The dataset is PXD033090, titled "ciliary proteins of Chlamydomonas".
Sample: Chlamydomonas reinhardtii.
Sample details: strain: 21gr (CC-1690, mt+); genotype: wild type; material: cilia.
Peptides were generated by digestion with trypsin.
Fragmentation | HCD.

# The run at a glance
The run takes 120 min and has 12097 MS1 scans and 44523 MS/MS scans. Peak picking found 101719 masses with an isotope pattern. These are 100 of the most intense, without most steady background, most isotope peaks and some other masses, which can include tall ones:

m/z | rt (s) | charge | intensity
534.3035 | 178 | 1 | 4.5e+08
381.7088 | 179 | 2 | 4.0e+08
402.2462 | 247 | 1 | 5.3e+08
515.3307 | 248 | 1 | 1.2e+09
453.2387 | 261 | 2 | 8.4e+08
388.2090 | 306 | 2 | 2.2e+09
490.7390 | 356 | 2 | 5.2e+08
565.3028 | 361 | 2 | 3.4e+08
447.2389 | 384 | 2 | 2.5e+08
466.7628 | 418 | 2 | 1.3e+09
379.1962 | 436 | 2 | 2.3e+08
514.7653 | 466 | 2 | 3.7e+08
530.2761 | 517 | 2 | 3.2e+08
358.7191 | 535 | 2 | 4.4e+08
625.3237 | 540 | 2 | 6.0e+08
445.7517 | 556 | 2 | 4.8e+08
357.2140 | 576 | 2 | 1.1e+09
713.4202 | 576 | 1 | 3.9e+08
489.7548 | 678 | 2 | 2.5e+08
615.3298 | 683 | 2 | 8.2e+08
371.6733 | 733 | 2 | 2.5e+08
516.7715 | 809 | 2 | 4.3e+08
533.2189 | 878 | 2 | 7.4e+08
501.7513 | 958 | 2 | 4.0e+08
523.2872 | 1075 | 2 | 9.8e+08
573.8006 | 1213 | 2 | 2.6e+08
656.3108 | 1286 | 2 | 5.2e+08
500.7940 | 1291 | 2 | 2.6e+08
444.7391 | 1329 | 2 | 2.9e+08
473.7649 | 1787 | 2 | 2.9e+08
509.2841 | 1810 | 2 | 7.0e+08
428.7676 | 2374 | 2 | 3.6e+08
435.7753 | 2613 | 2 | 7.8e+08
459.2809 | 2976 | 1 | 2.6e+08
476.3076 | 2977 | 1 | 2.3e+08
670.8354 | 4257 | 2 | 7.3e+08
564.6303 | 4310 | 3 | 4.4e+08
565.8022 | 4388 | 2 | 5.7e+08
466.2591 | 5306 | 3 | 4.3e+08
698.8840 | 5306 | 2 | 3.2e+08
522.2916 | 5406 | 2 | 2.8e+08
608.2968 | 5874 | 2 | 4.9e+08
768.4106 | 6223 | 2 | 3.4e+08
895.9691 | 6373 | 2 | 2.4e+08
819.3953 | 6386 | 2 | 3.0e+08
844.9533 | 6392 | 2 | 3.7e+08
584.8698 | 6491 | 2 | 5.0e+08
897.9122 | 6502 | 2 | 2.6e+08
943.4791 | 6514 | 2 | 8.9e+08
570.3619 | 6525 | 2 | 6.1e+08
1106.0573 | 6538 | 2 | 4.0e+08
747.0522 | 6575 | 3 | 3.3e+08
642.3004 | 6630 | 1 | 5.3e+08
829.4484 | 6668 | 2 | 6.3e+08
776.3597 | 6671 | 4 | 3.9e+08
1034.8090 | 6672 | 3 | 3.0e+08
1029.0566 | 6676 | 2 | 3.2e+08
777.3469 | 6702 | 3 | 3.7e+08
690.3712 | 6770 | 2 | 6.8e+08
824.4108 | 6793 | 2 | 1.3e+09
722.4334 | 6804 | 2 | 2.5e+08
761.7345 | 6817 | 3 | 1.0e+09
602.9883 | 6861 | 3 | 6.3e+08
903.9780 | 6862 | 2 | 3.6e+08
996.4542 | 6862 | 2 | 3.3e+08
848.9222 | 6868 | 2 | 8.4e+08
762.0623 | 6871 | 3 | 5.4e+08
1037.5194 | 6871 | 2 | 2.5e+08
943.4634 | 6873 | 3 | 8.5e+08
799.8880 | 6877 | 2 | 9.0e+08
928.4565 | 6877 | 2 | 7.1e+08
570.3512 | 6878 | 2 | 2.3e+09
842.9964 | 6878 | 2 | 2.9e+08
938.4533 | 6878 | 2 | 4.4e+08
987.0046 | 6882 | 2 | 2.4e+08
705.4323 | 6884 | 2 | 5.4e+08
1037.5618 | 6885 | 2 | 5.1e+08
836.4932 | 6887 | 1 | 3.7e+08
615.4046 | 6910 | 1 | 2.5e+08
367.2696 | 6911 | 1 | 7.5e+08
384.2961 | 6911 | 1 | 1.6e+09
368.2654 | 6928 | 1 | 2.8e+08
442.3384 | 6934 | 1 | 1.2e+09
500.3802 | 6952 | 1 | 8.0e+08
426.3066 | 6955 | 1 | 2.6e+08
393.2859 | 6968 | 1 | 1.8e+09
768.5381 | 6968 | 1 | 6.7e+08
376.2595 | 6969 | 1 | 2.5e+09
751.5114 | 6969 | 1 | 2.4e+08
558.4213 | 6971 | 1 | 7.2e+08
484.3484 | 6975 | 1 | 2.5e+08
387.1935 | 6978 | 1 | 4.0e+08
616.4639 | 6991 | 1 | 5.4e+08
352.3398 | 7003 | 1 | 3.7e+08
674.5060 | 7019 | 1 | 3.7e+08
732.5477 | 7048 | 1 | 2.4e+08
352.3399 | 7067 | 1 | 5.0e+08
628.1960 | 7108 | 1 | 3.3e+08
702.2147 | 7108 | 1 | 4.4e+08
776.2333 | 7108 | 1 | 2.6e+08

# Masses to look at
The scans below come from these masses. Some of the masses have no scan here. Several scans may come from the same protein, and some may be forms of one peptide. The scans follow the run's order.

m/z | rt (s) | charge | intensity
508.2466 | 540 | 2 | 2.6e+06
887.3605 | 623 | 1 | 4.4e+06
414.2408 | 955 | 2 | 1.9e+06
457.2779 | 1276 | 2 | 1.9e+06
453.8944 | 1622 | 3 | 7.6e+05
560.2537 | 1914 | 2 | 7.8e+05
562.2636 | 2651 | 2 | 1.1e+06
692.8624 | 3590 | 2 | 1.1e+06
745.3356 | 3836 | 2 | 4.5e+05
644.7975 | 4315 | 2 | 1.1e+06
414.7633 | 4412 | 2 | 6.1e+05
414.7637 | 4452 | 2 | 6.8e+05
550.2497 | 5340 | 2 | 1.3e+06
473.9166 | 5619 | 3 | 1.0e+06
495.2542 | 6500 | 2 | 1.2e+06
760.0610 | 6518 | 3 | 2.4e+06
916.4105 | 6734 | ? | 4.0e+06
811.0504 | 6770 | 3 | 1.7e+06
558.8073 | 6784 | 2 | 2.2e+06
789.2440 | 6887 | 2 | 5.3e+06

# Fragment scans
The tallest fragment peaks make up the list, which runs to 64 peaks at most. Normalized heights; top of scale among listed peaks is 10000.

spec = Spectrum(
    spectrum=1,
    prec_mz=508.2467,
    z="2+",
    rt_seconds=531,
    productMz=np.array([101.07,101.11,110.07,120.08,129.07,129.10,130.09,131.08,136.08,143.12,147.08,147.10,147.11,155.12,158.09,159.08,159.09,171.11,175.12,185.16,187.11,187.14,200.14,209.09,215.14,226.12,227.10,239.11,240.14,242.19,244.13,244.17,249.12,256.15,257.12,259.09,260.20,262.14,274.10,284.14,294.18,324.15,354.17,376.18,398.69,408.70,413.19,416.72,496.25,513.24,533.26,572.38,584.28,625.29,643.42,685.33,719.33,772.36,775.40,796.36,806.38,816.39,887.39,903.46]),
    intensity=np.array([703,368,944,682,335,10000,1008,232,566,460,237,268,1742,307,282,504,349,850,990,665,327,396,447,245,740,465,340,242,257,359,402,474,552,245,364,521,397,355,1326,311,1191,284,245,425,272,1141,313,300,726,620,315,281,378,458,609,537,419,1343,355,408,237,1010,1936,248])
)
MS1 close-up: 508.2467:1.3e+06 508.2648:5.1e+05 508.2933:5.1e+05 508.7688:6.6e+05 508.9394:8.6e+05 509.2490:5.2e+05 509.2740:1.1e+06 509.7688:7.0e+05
Possible peptides:
  KDFESAYR (0.99)
Interpreted peaks: 175.12 y(1), 496.25 y(4), 625.29 y(5), 772.36 y(6), 887.39 y(7), 244.13 b(2), 158.09 y(1)-NH3, 226.12 b(2)-H2O, 227.10 b(2)-NH3, 101.11 a(1), 120.08 imm(F), 136.08 imm(Y)
Probably co-isolated: LKEELVQTAHNDK (3+), giving 147.11 y(1), 242.19 b(2), 262.14 y(2), 376.18 y(3), 513.24 y(4), 584.28 y(5), 685.33 y(6)

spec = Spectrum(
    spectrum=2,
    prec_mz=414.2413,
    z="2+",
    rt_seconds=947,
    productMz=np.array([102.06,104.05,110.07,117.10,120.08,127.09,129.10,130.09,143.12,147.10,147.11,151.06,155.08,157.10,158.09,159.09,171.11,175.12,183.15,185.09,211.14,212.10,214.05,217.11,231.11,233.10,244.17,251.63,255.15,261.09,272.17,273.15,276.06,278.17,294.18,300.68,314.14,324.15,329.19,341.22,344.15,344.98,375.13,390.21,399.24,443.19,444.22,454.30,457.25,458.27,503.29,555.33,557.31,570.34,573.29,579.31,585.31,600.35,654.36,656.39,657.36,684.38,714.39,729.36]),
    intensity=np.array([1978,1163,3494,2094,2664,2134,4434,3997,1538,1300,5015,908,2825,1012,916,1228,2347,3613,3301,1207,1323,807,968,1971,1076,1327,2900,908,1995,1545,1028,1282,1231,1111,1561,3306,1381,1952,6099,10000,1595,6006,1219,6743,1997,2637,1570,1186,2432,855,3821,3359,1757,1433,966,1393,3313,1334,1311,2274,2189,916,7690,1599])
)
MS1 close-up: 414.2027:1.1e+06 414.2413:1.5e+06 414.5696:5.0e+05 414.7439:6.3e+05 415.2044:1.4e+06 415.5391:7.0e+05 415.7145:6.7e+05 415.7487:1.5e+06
Possible peptides:
  LGGPLGSAR (0.99)
Interpreted peaks: 175.12 y(1), 390.21 y(4), 503.29 y(5), 600.35 y(6), 300.68 y(6)²⁺, 657.36 y(7), 714.39 y(8), 171.11 b(2), 158.09 y(1)-NH3, 143.12 a(2), 212.10 int GGP

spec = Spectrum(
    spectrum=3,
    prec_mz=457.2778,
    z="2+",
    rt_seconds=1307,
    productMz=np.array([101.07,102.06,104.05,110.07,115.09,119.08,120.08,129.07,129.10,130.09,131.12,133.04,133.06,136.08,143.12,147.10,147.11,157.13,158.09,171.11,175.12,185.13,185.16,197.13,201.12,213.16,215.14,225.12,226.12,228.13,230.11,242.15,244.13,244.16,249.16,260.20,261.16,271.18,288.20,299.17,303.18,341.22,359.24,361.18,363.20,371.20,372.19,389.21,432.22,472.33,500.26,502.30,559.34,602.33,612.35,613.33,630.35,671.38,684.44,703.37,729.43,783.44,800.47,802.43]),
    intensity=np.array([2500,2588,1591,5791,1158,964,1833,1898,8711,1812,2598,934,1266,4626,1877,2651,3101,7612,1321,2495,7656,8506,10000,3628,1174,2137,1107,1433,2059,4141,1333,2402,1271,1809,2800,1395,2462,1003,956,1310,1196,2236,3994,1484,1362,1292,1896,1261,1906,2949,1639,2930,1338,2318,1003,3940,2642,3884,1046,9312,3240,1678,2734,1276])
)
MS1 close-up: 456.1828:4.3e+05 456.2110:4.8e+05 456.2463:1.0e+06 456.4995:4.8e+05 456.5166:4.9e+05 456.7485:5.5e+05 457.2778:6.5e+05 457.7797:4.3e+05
Possible peptides:
  LAVQLQNK (0.99)
Interpreted peaks: 147.11 y(1), 261.16 y(2), 389.21 y(3), 502.30 y(4), 630.35 y(5), 729.43 y(6), 800.47 y(7), 185.13 b(2), 129.10 y(1)-H2O, 130.09 y(1)-NH3, 244.13 y(2)-NH3, 371.20 y(3)-H2O, 372.19 y(3)-NH3, 613.33 y(5)-NH3, 783.44 y(7)-NH3, 157.13 a(2), 299.17 int AVQ, 341.22 int VQL, 101.07 imm(Q)
Probably co-isolated: LVTGLAGER (2+), giving 175.12 y(1), 213.16 b(2), 361.18 y(3), 432.22 y(4), 602.33 y(6), 703.37 y(7)

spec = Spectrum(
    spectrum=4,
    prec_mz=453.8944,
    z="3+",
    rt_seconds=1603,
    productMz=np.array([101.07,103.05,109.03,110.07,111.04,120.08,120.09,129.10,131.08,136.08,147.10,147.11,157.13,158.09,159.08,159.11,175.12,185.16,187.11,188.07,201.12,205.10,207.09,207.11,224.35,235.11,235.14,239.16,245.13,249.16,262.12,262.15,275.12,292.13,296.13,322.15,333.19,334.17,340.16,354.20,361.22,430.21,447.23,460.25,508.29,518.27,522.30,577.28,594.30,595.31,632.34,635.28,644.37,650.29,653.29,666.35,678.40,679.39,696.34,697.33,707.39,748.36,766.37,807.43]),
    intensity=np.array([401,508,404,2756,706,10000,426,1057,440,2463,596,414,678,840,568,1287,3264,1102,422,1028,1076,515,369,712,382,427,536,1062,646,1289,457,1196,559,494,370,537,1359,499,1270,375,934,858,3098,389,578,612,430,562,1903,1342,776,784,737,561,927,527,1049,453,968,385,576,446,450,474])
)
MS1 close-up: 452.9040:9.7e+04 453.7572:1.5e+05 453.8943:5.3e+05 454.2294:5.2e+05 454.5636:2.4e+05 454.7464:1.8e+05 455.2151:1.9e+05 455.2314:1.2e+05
Possible peptides:
  TTHPDTLFNASR (0.99)
Interpreted peaks: 175.12 y(1), 262.15 y(2), 333.19 y(3), 447.23 y(4), 594.30 y(5), 707.39 y(6), 340.16 b(3), 653.29 b(6), 158.09 y(1)-NH3, 245.13 y(2)-NH3, 430.21 y(4)-NH3, 577.28 y(5)-NH3, 322.15 b(3)-H2O, 635.28 b(6)-H2O, 748.36 b(7)-H2O, 131.08 int AS-CO, 159.08 int AS, 262.12 int FN, 110.07 imm(H), 120.08 imm(F)

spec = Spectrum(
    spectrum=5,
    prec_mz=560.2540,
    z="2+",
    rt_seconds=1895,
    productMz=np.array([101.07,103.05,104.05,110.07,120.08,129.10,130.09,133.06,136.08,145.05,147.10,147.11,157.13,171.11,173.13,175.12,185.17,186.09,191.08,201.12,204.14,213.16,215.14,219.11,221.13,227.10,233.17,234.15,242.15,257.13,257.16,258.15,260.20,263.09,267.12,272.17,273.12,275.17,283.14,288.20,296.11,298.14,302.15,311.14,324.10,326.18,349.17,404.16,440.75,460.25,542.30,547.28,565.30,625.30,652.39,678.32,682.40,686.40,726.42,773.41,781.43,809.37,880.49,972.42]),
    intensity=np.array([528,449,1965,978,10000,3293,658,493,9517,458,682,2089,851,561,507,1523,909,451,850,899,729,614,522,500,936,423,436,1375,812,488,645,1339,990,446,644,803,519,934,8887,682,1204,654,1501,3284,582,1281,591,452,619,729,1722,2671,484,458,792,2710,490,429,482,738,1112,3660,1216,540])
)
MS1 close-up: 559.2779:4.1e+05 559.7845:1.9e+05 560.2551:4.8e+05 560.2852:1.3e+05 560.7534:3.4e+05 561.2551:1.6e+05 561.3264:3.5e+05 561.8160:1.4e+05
Possible peptides:
  FYMMSGQQK (0.99)
Interpreted peaks: 147.11 y(1), 275.17 y(2), 460.25 y(4), 547.28 y(5), 678.32 y(6), 809.37 y(7), 972.42 y(8), 311.14 b(2), 129.10 y(1)-H2O, 130.09 y(1)-NH3, 257.16 y(2)-H2O, 258.15 y(2)-NH3, 283.14 a(2), 186.09 int GQ, 263.09 int MM, 273.12 int SGQ, 404.16 int MSGQ, 101.07 imm(Q), 104.05 imm(M), 120.08 imm(F), 136.08 imm(Y)

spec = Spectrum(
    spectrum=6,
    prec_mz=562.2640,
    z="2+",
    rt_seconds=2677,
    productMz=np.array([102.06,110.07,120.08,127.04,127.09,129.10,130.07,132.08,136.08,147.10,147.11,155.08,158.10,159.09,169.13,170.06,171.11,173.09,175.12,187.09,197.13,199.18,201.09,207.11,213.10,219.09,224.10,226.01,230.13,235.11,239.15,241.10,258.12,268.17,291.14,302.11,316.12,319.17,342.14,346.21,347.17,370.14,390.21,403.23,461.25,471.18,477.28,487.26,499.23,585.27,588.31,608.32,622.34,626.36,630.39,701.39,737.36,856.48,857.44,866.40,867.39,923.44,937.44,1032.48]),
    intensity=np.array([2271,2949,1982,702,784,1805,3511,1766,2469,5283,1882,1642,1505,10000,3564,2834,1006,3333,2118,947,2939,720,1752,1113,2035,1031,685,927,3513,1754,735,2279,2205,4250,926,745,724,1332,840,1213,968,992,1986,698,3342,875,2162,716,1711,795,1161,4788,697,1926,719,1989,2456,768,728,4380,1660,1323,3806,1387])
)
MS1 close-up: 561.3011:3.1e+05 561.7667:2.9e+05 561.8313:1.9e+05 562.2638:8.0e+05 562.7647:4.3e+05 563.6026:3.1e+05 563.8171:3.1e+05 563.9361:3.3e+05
Possible peptides:
  WAEEFAASGR (0.99)
Interpreted peaks: 175.12 y(1), 319.17 y(3), 390.21 y(4), 461.25 y(5), 608.32 y(6), 737.36 y(7), 866.40 y(8), 937.44 y(9), 258.12 b(2), 230.13 a(2), 102.06 imm(E), 120.08 imm(F), 159.09 imm(W)

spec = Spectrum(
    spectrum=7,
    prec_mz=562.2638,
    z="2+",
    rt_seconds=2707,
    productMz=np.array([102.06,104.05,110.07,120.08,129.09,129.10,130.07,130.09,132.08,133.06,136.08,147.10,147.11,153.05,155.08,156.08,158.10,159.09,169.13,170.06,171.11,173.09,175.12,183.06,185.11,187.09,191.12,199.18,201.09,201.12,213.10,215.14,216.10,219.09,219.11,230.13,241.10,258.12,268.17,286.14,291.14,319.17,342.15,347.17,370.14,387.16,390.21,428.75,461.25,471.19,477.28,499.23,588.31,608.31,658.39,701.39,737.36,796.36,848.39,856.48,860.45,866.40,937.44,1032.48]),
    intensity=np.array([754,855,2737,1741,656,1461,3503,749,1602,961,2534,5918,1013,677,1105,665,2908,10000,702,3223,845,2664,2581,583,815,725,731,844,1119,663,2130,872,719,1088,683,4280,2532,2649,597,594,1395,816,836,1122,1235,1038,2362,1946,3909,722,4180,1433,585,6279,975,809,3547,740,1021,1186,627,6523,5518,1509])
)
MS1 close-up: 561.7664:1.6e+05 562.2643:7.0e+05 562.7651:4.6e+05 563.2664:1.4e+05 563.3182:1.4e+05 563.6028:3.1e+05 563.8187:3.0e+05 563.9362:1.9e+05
The same precursor as scan 6. Shared peaks include that scan's y(1), y(3), y(4), y(5), y(6), y(7), y(8) and y(9).
Possible peptides:
  WAEEFAASGR (0.99)
Interpreted peaks: 175.12 y(1), 319.17 y(3), 390.21 y(4), 461.25 y(5), 608.31 y(6), 737.36 y(7), 866.40 y(8), 937.44 y(9), 258.12 b(2), 387.16 b(3), 848.39 y(8)-H2O, 230.13 a(2), 173.09 int AE-CO, 191.12 int FA-CO, 201.09 int AE, 216.10 int ASG, 219.11 int FA, 102.06 imm(E), 120.08 imm(F), 159.09 imm(W)

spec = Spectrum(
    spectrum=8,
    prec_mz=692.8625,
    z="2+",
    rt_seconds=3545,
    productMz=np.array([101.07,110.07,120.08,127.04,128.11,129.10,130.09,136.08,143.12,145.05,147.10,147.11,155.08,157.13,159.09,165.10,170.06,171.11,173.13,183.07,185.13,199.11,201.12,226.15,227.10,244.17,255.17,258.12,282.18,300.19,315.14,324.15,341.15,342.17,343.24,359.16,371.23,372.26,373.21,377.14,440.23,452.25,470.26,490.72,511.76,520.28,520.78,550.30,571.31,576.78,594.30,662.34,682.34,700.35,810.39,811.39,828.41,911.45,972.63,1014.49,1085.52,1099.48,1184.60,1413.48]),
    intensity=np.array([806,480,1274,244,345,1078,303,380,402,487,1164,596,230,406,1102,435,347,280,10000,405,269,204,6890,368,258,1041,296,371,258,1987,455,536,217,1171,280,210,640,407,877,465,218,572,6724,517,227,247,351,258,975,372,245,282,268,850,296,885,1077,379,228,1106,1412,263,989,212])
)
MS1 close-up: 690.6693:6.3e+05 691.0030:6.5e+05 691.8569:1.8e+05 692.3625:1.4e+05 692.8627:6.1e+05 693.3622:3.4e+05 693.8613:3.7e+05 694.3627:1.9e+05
Possible peptides:
  TVVAWQETPPEK (0.98)
Interpreted peaks: 147.11 y(1), 373.21 y(3), 470.26 y(4), 571.31 y(5), 700.35 y(6), 828.41 y(7), 1014.49 y(8), 1085.52 y(9), 1184.60 y(10), 201.12 b(2), 300.19 b(3), 371.23 b(4), 129.10 y(1)-H2O, 130.09 y(1)-NH3, 452.25 y(4)-H2O, 682.34 y(6)-H2O, 342.17 y(6)-NH3²⁺, 810.39 y(7)-H2O, 811.39 y(7)-NH3, 282.18 b(3)-H2O, 173.13 a(2), 343.24 a(4), 143.12 int VA-CO, 171.11 int VA, 199.11 int TP, 227.10 int PE, 258.12 int AW, 315.14 int WQ, 324.15 int PPE, 341.15 int QET-H2O, 359.16 int QET, 101.07 imm(Q), 159.09 imm(W)

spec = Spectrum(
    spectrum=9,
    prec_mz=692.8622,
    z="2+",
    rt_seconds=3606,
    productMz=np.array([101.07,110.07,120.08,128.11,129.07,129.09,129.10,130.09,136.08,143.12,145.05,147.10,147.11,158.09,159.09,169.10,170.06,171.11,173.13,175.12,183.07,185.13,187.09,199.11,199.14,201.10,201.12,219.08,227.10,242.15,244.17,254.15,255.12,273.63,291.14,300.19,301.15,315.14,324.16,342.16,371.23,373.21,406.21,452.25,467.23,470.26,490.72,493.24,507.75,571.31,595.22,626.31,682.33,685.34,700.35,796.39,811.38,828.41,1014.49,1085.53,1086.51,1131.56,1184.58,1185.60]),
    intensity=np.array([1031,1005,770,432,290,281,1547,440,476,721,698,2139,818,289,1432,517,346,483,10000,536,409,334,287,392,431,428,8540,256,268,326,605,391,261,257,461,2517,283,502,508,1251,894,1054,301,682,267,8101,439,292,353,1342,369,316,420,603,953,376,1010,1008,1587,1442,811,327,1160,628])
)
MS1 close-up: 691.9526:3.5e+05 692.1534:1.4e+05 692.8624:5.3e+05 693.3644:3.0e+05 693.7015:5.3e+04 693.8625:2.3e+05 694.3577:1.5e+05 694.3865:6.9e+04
Same precursor as scan 8. Recurring here: scan 8's y(1), y(3), y(4), y(5), y(6), y(7), y(8) and y(9).
Possible peptides:
  TVVAWQETPPEK (0.99)
Interpreted peaks: 147.11 y(1), 373.21 y(3), 470.26 y(4), 571.31 y(5), 700.35 y(6), 828.41 y(7), 1014.49 y(8), 507.75 y(8)²⁺, 1085.53 y(9), 201.12 b(2), 300.19 b(3), 371.23 b(4), 129.10 y(1)-H2O, 130.09 y(1)-NH3, 452.25 y(4)-H2O, 342.16 y(6)-NH3²⁺, 811.38 y(7)-NH3, 796.39 b(7)-H2O, 173.13 a(2), 143.12 int VA-CO, 171.11 int VA, 199.11 int TP, 199.14 int VV, 227.10 int PE, 315.14 int WQ, 324.16 int PPE, 101.07 imm(Q), 159.09 imm(W)

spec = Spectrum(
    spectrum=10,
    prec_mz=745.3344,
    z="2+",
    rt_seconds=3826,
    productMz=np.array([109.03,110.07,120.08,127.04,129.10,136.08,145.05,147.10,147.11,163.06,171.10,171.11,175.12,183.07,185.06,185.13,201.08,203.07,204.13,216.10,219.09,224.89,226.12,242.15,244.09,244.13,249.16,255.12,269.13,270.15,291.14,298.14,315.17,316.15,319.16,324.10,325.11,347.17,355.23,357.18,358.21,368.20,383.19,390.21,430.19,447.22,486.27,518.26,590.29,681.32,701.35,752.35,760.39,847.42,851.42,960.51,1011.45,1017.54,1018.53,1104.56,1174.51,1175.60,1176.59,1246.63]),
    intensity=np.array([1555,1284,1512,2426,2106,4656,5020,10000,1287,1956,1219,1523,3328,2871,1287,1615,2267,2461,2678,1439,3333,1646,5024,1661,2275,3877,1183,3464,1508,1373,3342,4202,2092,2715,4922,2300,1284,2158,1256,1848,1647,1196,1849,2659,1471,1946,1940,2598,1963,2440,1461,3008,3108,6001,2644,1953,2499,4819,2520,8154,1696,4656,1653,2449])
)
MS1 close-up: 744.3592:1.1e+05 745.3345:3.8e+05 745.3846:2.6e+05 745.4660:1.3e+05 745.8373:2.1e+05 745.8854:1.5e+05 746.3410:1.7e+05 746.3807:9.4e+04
Possible peptides:
  DSIYC(cam)VAYAQN(deam)GK (0.99)
Interpreted peaks: 147.11 y(1), 204.13 y(2), 319.16 y(3), 447.22 y(4), 518.26 y(5), 681.32 y(6), 752.35 y(7), 851.42 y(8), 1011.45 y(9), 1174.51 y(10), 203.07 b(2), 316.15 b(3), 129.10 y(1)-H2O, 430.19 y(4)-NH3, 185.06 b(2)-H2O, 298.14 b(3)-H2O, 136.08 imm(Y)

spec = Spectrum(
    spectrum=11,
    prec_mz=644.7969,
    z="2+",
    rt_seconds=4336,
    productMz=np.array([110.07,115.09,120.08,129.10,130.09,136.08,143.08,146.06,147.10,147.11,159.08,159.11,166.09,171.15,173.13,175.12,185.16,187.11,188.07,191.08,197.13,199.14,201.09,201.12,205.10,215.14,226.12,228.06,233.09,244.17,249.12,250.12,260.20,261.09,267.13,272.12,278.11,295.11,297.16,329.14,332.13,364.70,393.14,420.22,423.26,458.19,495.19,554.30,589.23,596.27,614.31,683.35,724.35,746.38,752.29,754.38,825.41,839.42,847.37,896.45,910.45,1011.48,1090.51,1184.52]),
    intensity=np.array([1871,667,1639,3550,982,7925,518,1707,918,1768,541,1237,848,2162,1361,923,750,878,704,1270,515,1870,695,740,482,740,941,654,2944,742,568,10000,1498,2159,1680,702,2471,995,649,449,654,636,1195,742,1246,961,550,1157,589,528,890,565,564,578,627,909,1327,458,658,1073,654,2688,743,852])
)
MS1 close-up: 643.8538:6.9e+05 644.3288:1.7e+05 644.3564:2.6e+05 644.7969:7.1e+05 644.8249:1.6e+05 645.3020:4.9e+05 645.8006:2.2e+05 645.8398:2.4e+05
Possible peptides:
  NYDAAAEMYIK (0.99)
Interpreted peaks: 147.11 y(1), 260.20 y(2), 423.26 y(3), 554.30 y(4), 683.35 y(5), 754.38 y(6), 825.41 y(7), 896.45 y(8), 1011.48 y(9), 278.11 b(2), 393.14 b(3), 129.10 y(1)-H2O, 130.09 y(1)-NH3, 261.09 b(2)-NH3, 589.23 b(6)-NH3, 250.12 a(2), 115.09 int AA-CO, 143.08 int AA, 201.09 int AE, 272.12 int AAE, 295.11 int MY, 329.14 int DAAA, 332.13 int AEM, 495.19 int AEMY, 136.08 imm(Y)

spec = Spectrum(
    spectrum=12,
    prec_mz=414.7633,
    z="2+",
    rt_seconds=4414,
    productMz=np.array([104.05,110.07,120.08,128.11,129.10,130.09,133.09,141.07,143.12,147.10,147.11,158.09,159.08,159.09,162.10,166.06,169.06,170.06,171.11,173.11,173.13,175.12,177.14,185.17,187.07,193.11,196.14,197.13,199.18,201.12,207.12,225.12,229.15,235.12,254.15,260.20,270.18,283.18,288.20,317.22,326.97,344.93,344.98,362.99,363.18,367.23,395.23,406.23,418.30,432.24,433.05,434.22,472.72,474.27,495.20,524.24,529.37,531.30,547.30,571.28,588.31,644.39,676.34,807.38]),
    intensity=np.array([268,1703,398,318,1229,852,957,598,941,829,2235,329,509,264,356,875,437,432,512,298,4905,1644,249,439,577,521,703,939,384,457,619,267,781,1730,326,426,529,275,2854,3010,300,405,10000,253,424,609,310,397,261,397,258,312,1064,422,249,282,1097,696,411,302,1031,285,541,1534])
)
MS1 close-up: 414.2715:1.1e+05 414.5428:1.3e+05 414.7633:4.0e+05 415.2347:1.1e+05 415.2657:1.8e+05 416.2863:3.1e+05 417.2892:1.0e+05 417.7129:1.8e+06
Possible peptides:
  EGLLVGLK (0.98)
Interpreted peaks: 147.11 y(1), 260.20 y(2), 317.22 y(3), 529.37 y(5), 187.07 b(2), 129.10 y(1)-H2O, 130.09 y(1)-NH3, 169.06 b(2)-H2O, 395.23 b(4)-H2O, 159.08 a(2)

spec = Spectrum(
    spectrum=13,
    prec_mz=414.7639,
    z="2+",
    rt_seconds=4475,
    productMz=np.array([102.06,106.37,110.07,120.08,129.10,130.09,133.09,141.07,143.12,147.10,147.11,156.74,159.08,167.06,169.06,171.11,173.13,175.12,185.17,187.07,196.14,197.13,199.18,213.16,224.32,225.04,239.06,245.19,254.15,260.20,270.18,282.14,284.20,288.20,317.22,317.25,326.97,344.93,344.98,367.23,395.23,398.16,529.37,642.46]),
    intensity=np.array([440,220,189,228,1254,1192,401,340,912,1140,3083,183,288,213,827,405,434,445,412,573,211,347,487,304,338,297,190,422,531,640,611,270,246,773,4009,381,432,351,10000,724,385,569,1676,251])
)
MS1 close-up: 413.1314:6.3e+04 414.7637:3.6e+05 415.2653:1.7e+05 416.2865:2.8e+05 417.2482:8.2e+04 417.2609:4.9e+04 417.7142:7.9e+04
Same precursor as scan 12. Recurring here: scan 12's b(2), y(1), y(2), y(3) and y(5).
Possible peptides:
  EGLLVGLK (0.98)
Interpreted peaks: 147.11 y(1), 260.20 y(2), 317.22 y(3), 529.37 y(5), 642.46 y(6), 187.07 b(2), 129.10 y(1)-H2O, 130.09 y(1)-NH3, 169.06 b(2)-H2O, 282.14 b(3)-H2O, 395.23 b(4)-H2O, 102.06 a(1), 159.08 a(2), 270.18 int LVG, 284.20 int GLL

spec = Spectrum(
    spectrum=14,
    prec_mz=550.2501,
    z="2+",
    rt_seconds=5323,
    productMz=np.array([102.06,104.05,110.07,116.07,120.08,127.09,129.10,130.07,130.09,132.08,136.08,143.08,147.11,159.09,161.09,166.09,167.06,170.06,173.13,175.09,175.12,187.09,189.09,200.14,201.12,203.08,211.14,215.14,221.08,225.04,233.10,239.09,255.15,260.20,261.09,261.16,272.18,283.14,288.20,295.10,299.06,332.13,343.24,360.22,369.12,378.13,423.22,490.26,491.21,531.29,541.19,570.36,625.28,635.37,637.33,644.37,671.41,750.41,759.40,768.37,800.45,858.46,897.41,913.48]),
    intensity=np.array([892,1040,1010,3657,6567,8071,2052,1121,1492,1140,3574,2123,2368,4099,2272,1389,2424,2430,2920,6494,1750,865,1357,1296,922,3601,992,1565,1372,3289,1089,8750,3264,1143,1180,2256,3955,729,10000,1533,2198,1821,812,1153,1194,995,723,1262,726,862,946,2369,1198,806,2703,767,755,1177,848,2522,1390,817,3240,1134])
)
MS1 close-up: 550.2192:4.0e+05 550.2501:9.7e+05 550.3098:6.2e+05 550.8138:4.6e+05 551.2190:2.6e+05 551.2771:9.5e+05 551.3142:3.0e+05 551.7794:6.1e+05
Possible peptides:
  AMEMFSDLR (0.99)
Interpreted peaks: 175.12 y(1), 288.20 y(2), 490.26 y(4), 637.33 y(5), 768.37 y(6), 897.41 y(7), 203.08 b(2), 332.13 b(3), 175.09 a(2), 102.06 imm(E), 104.05 imm(M), 120.08 imm(F)

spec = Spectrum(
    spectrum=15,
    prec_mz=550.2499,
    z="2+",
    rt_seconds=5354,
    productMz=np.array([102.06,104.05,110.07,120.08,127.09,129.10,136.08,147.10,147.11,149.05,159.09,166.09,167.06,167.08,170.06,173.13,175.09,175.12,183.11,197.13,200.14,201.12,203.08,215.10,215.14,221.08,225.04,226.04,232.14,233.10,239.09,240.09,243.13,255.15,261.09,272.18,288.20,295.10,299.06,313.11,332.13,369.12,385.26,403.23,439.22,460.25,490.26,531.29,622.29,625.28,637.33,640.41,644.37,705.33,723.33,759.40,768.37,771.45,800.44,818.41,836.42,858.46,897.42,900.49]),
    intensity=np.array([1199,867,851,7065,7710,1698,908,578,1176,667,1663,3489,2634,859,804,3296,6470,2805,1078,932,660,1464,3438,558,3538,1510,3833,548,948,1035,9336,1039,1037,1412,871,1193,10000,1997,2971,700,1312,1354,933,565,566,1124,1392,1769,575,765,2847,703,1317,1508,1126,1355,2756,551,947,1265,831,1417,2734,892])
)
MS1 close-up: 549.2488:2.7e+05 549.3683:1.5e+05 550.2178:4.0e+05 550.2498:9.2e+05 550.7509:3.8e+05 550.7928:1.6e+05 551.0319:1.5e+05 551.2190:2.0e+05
The same precursor as scan 14. Shared peaks include that scan's b(2), b(3), y(1), y(2), y(4), y(5), y(6) and y(7).
Possible peptides:
  AMEMFSDLR (0.99)
Interpreted peaks: 175.12 y(1), 288.20 y(2), 403.23 y(3), 490.26 y(4), 637.33 y(5), 768.37 y(6), 897.42 y(7), 203.08 b(2), 332.13 b(3), 175.09 a(2), 102.06 imm(E), 104.05 imm(M), 120.08 imm(F)

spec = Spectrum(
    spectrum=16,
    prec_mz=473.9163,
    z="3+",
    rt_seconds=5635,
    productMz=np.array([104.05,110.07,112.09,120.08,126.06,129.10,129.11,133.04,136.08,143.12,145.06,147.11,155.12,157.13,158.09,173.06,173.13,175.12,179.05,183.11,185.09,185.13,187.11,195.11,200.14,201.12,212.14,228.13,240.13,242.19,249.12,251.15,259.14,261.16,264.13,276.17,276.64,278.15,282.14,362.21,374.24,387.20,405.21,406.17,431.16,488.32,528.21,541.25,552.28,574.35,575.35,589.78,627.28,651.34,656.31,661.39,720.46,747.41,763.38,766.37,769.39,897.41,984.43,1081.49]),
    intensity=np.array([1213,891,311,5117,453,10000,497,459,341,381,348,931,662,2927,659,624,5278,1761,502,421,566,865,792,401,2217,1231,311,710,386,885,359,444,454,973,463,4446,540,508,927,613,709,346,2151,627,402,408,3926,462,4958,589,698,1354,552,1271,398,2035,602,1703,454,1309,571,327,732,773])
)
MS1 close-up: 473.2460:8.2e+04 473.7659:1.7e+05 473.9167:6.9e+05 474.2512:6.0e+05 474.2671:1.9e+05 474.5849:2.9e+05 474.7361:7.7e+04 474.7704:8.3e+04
Possible peptides: no confident match

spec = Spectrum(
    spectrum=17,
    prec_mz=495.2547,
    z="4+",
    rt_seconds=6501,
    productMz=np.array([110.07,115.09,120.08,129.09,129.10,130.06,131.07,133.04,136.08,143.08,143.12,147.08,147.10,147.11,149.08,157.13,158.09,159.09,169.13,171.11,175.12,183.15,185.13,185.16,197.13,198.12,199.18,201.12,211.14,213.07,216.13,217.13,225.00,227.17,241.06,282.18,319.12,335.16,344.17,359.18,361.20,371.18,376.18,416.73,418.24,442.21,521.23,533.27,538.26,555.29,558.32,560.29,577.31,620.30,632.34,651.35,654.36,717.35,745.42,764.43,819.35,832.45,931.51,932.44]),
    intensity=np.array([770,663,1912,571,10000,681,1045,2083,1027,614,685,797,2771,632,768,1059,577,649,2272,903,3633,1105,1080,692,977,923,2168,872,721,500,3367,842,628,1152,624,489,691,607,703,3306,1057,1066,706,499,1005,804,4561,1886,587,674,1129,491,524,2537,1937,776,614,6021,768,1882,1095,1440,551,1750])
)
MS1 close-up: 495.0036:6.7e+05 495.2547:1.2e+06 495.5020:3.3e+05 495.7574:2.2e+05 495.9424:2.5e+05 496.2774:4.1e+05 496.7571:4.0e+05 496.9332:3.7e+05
Possible peptides:
  SKPFSDKEDLLPVC(cam)WR via the M+1 peak (0.90)
Interpreted peaks: 175.12 y(1), 361.20 y(2), 521.23 y(3), 620.30 y(4), 717.35 y(5), 359.18 y(5)²⁺, 216.13 b(2), 158.09 y(1)-NH3, 344.17 y(2)-NH3, 198.12 b(2)-H2O, 120.08 imm(F), 133.04 imm(C(cam)), 159.09 imm(W)

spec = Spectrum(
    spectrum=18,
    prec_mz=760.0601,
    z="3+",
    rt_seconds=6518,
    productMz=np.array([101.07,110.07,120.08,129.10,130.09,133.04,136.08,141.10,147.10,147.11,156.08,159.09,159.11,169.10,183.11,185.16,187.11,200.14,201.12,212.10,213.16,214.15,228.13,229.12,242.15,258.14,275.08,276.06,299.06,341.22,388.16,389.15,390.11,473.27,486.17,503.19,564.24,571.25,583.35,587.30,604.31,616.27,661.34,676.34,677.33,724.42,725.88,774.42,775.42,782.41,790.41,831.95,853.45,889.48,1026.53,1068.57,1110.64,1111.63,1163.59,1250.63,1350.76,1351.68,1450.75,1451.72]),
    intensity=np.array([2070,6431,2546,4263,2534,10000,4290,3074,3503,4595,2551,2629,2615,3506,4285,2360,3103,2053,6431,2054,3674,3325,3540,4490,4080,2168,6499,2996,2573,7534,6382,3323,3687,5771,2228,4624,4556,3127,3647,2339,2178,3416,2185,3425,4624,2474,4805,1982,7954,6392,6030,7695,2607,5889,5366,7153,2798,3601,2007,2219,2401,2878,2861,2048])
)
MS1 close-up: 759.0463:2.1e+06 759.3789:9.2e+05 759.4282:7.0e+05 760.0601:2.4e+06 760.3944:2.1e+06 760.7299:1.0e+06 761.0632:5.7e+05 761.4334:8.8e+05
Possible peptides:
  LDC(cam)NLLVVTSHHVILC(cam)QEK (0.99)
Interpreted peaks: 147.11 y(1), 564.24 y(4), 677.33 y(5), 790.41 y(6), 889.48 y(7), 1026.53 y(8), 1163.59 y(9), 1250.63 y(10), 1351.68 y(11), 676.34 y(11)²⁺, 1450.75 y(12), 725.88 y(12)²⁺, 775.42 y(13)²⁺, 831.95 y(14)²⁺, 229.12 b(2), 389.15 b(3), 503.19 b(4), 616.27 b(5), 129.10 y(1)-H2O, 130.09 y(1)-NH3, 258.14 y(2)-H2O, 486.17 b(4)-NH3, 201.12 a(2), 185.16 int LV-CO, 200.14 int NL-CO, 213.16 int LV, 228.13 int NL, 275.08 int C(cam)N, 276.06 int DC(cam), 341.22 int NLL, 388.16 int C(cam)NL, 390.11 int DC(cam)N, 101.07 imm(Q), 110.07 imm(H), 133.04 imm(C(cam))

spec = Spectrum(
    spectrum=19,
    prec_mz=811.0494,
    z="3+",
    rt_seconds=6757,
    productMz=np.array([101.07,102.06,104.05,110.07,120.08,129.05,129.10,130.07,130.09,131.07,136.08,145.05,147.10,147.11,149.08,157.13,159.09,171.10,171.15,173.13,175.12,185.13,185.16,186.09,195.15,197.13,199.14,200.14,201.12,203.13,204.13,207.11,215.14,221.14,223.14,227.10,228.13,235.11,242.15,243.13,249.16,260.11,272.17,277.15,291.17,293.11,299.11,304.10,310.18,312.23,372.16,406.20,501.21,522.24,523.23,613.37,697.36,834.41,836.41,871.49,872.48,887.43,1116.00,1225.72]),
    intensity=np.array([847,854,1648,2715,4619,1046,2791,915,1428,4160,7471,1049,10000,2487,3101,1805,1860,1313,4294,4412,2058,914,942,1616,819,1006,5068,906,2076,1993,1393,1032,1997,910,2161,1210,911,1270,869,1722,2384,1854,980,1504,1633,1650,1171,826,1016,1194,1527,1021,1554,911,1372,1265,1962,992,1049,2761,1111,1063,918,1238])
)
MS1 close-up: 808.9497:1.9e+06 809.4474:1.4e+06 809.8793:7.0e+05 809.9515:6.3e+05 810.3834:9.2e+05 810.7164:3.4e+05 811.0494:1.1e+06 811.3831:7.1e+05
Possible peptides:
  VVIYELANADDFDMHYQSATK via the M+1 peak (0.75)
Interpreted peaks: 147.11 y(1), 834.41 y(7), 199.14 b(2), 312.23 b(3), 129.10 y(1)-H2O, 130.09 y(1)-NH3, 171.15 a(2), 406.20 int IYE, 101.07 imm(Q), 102.06 imm(E), 104.05 imm(M), 110.07 imm(H), 120.08 imm(F), 136.08 imm(Y)

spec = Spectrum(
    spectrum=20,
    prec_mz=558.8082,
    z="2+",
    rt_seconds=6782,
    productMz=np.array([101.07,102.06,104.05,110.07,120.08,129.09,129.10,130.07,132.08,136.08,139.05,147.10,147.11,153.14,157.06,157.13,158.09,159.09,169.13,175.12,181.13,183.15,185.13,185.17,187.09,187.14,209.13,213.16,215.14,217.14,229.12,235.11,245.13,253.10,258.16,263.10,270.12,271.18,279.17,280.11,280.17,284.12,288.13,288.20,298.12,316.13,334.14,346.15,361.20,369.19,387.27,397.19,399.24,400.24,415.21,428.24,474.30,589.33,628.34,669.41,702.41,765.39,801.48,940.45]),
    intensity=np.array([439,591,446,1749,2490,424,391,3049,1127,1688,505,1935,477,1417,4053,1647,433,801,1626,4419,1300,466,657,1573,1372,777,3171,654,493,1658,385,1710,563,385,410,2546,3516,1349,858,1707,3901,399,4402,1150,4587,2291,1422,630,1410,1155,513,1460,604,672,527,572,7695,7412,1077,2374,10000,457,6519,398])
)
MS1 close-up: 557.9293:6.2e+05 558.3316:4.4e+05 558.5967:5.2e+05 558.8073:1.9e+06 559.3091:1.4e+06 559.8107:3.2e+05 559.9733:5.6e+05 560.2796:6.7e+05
Possible peptides:
  EWVLDSVIR (0.99)
Interpreted peaks: 175.12 y(1), 288.20 y(2), 387.27 y(3), 474.30 y(4), 589.33 y(5), 702.41 y(6), 801.48 y(7), 316.13 b(2), 158.09 y(1)-NH3, 271.18 y(2)-NH3, 298.12 b(2)-H2O, 397.19 b(3)-H2O, 102.06 a(1), 288.13 a(2), 185.17 int VL-CO, 213.16 int VL, 229.12 int LD, 399.24 int WVL, 159.09 imm(W)

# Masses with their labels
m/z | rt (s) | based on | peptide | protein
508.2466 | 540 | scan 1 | KDFESAYR | IFT122
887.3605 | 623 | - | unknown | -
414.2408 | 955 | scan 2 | LGGPLGSAR | IFT122
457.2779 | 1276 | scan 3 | LAVQLQNK | IFT122
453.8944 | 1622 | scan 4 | TTHPDTLFNASR | IFT122
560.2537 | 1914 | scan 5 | FYMMSGQQK | IFT122
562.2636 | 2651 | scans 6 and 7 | WAEEFAASGR | IFT122
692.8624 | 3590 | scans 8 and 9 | TVVAWQETPPEK | IFT122
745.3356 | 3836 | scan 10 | DSIYC(cam)VAYAQN(deam)GK | IFT122
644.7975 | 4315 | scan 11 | NYDAAAEMYIK | IFT122
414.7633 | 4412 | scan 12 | EGLLVGLK | IFT122
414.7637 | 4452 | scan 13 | EGLLVGLK | IFT122
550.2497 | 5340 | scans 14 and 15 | AMEMFSDLR | IFT122
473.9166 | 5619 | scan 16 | unknown | -
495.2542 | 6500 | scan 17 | SKPFSDKEDLLPVC(cam)WR via the M+1 peak | IFT122
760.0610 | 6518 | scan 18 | LDC(cam)NLLVVTSHHVILC(cam)QEK | IFT122
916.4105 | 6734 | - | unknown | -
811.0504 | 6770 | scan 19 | VVIYELANADDFDMHYQSATK via the M+1 peak (uncertain) | IFT122, if the peptide is right
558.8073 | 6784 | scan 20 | EWVLDSVIR | IFT122
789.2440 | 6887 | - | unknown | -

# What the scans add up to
- Scans 1, 2, 3, 4, 5, 6, 7, 8, 9, 10, 11, 12, 13, 14, 15, 17, 18 and 20: 14 peptides of Intraflagellar transport protein 122 homolog (IFT122, H9CTG6). These scans cover residues 3-14, 60-72, 206-214, 342-349, 375-393, 407-415, 427-434, 569-576, 662-670, 678-687, 709-719, 919-930, 997-1012 and 1209-1217 of its 1239 residues. Scan 19 may belong here too.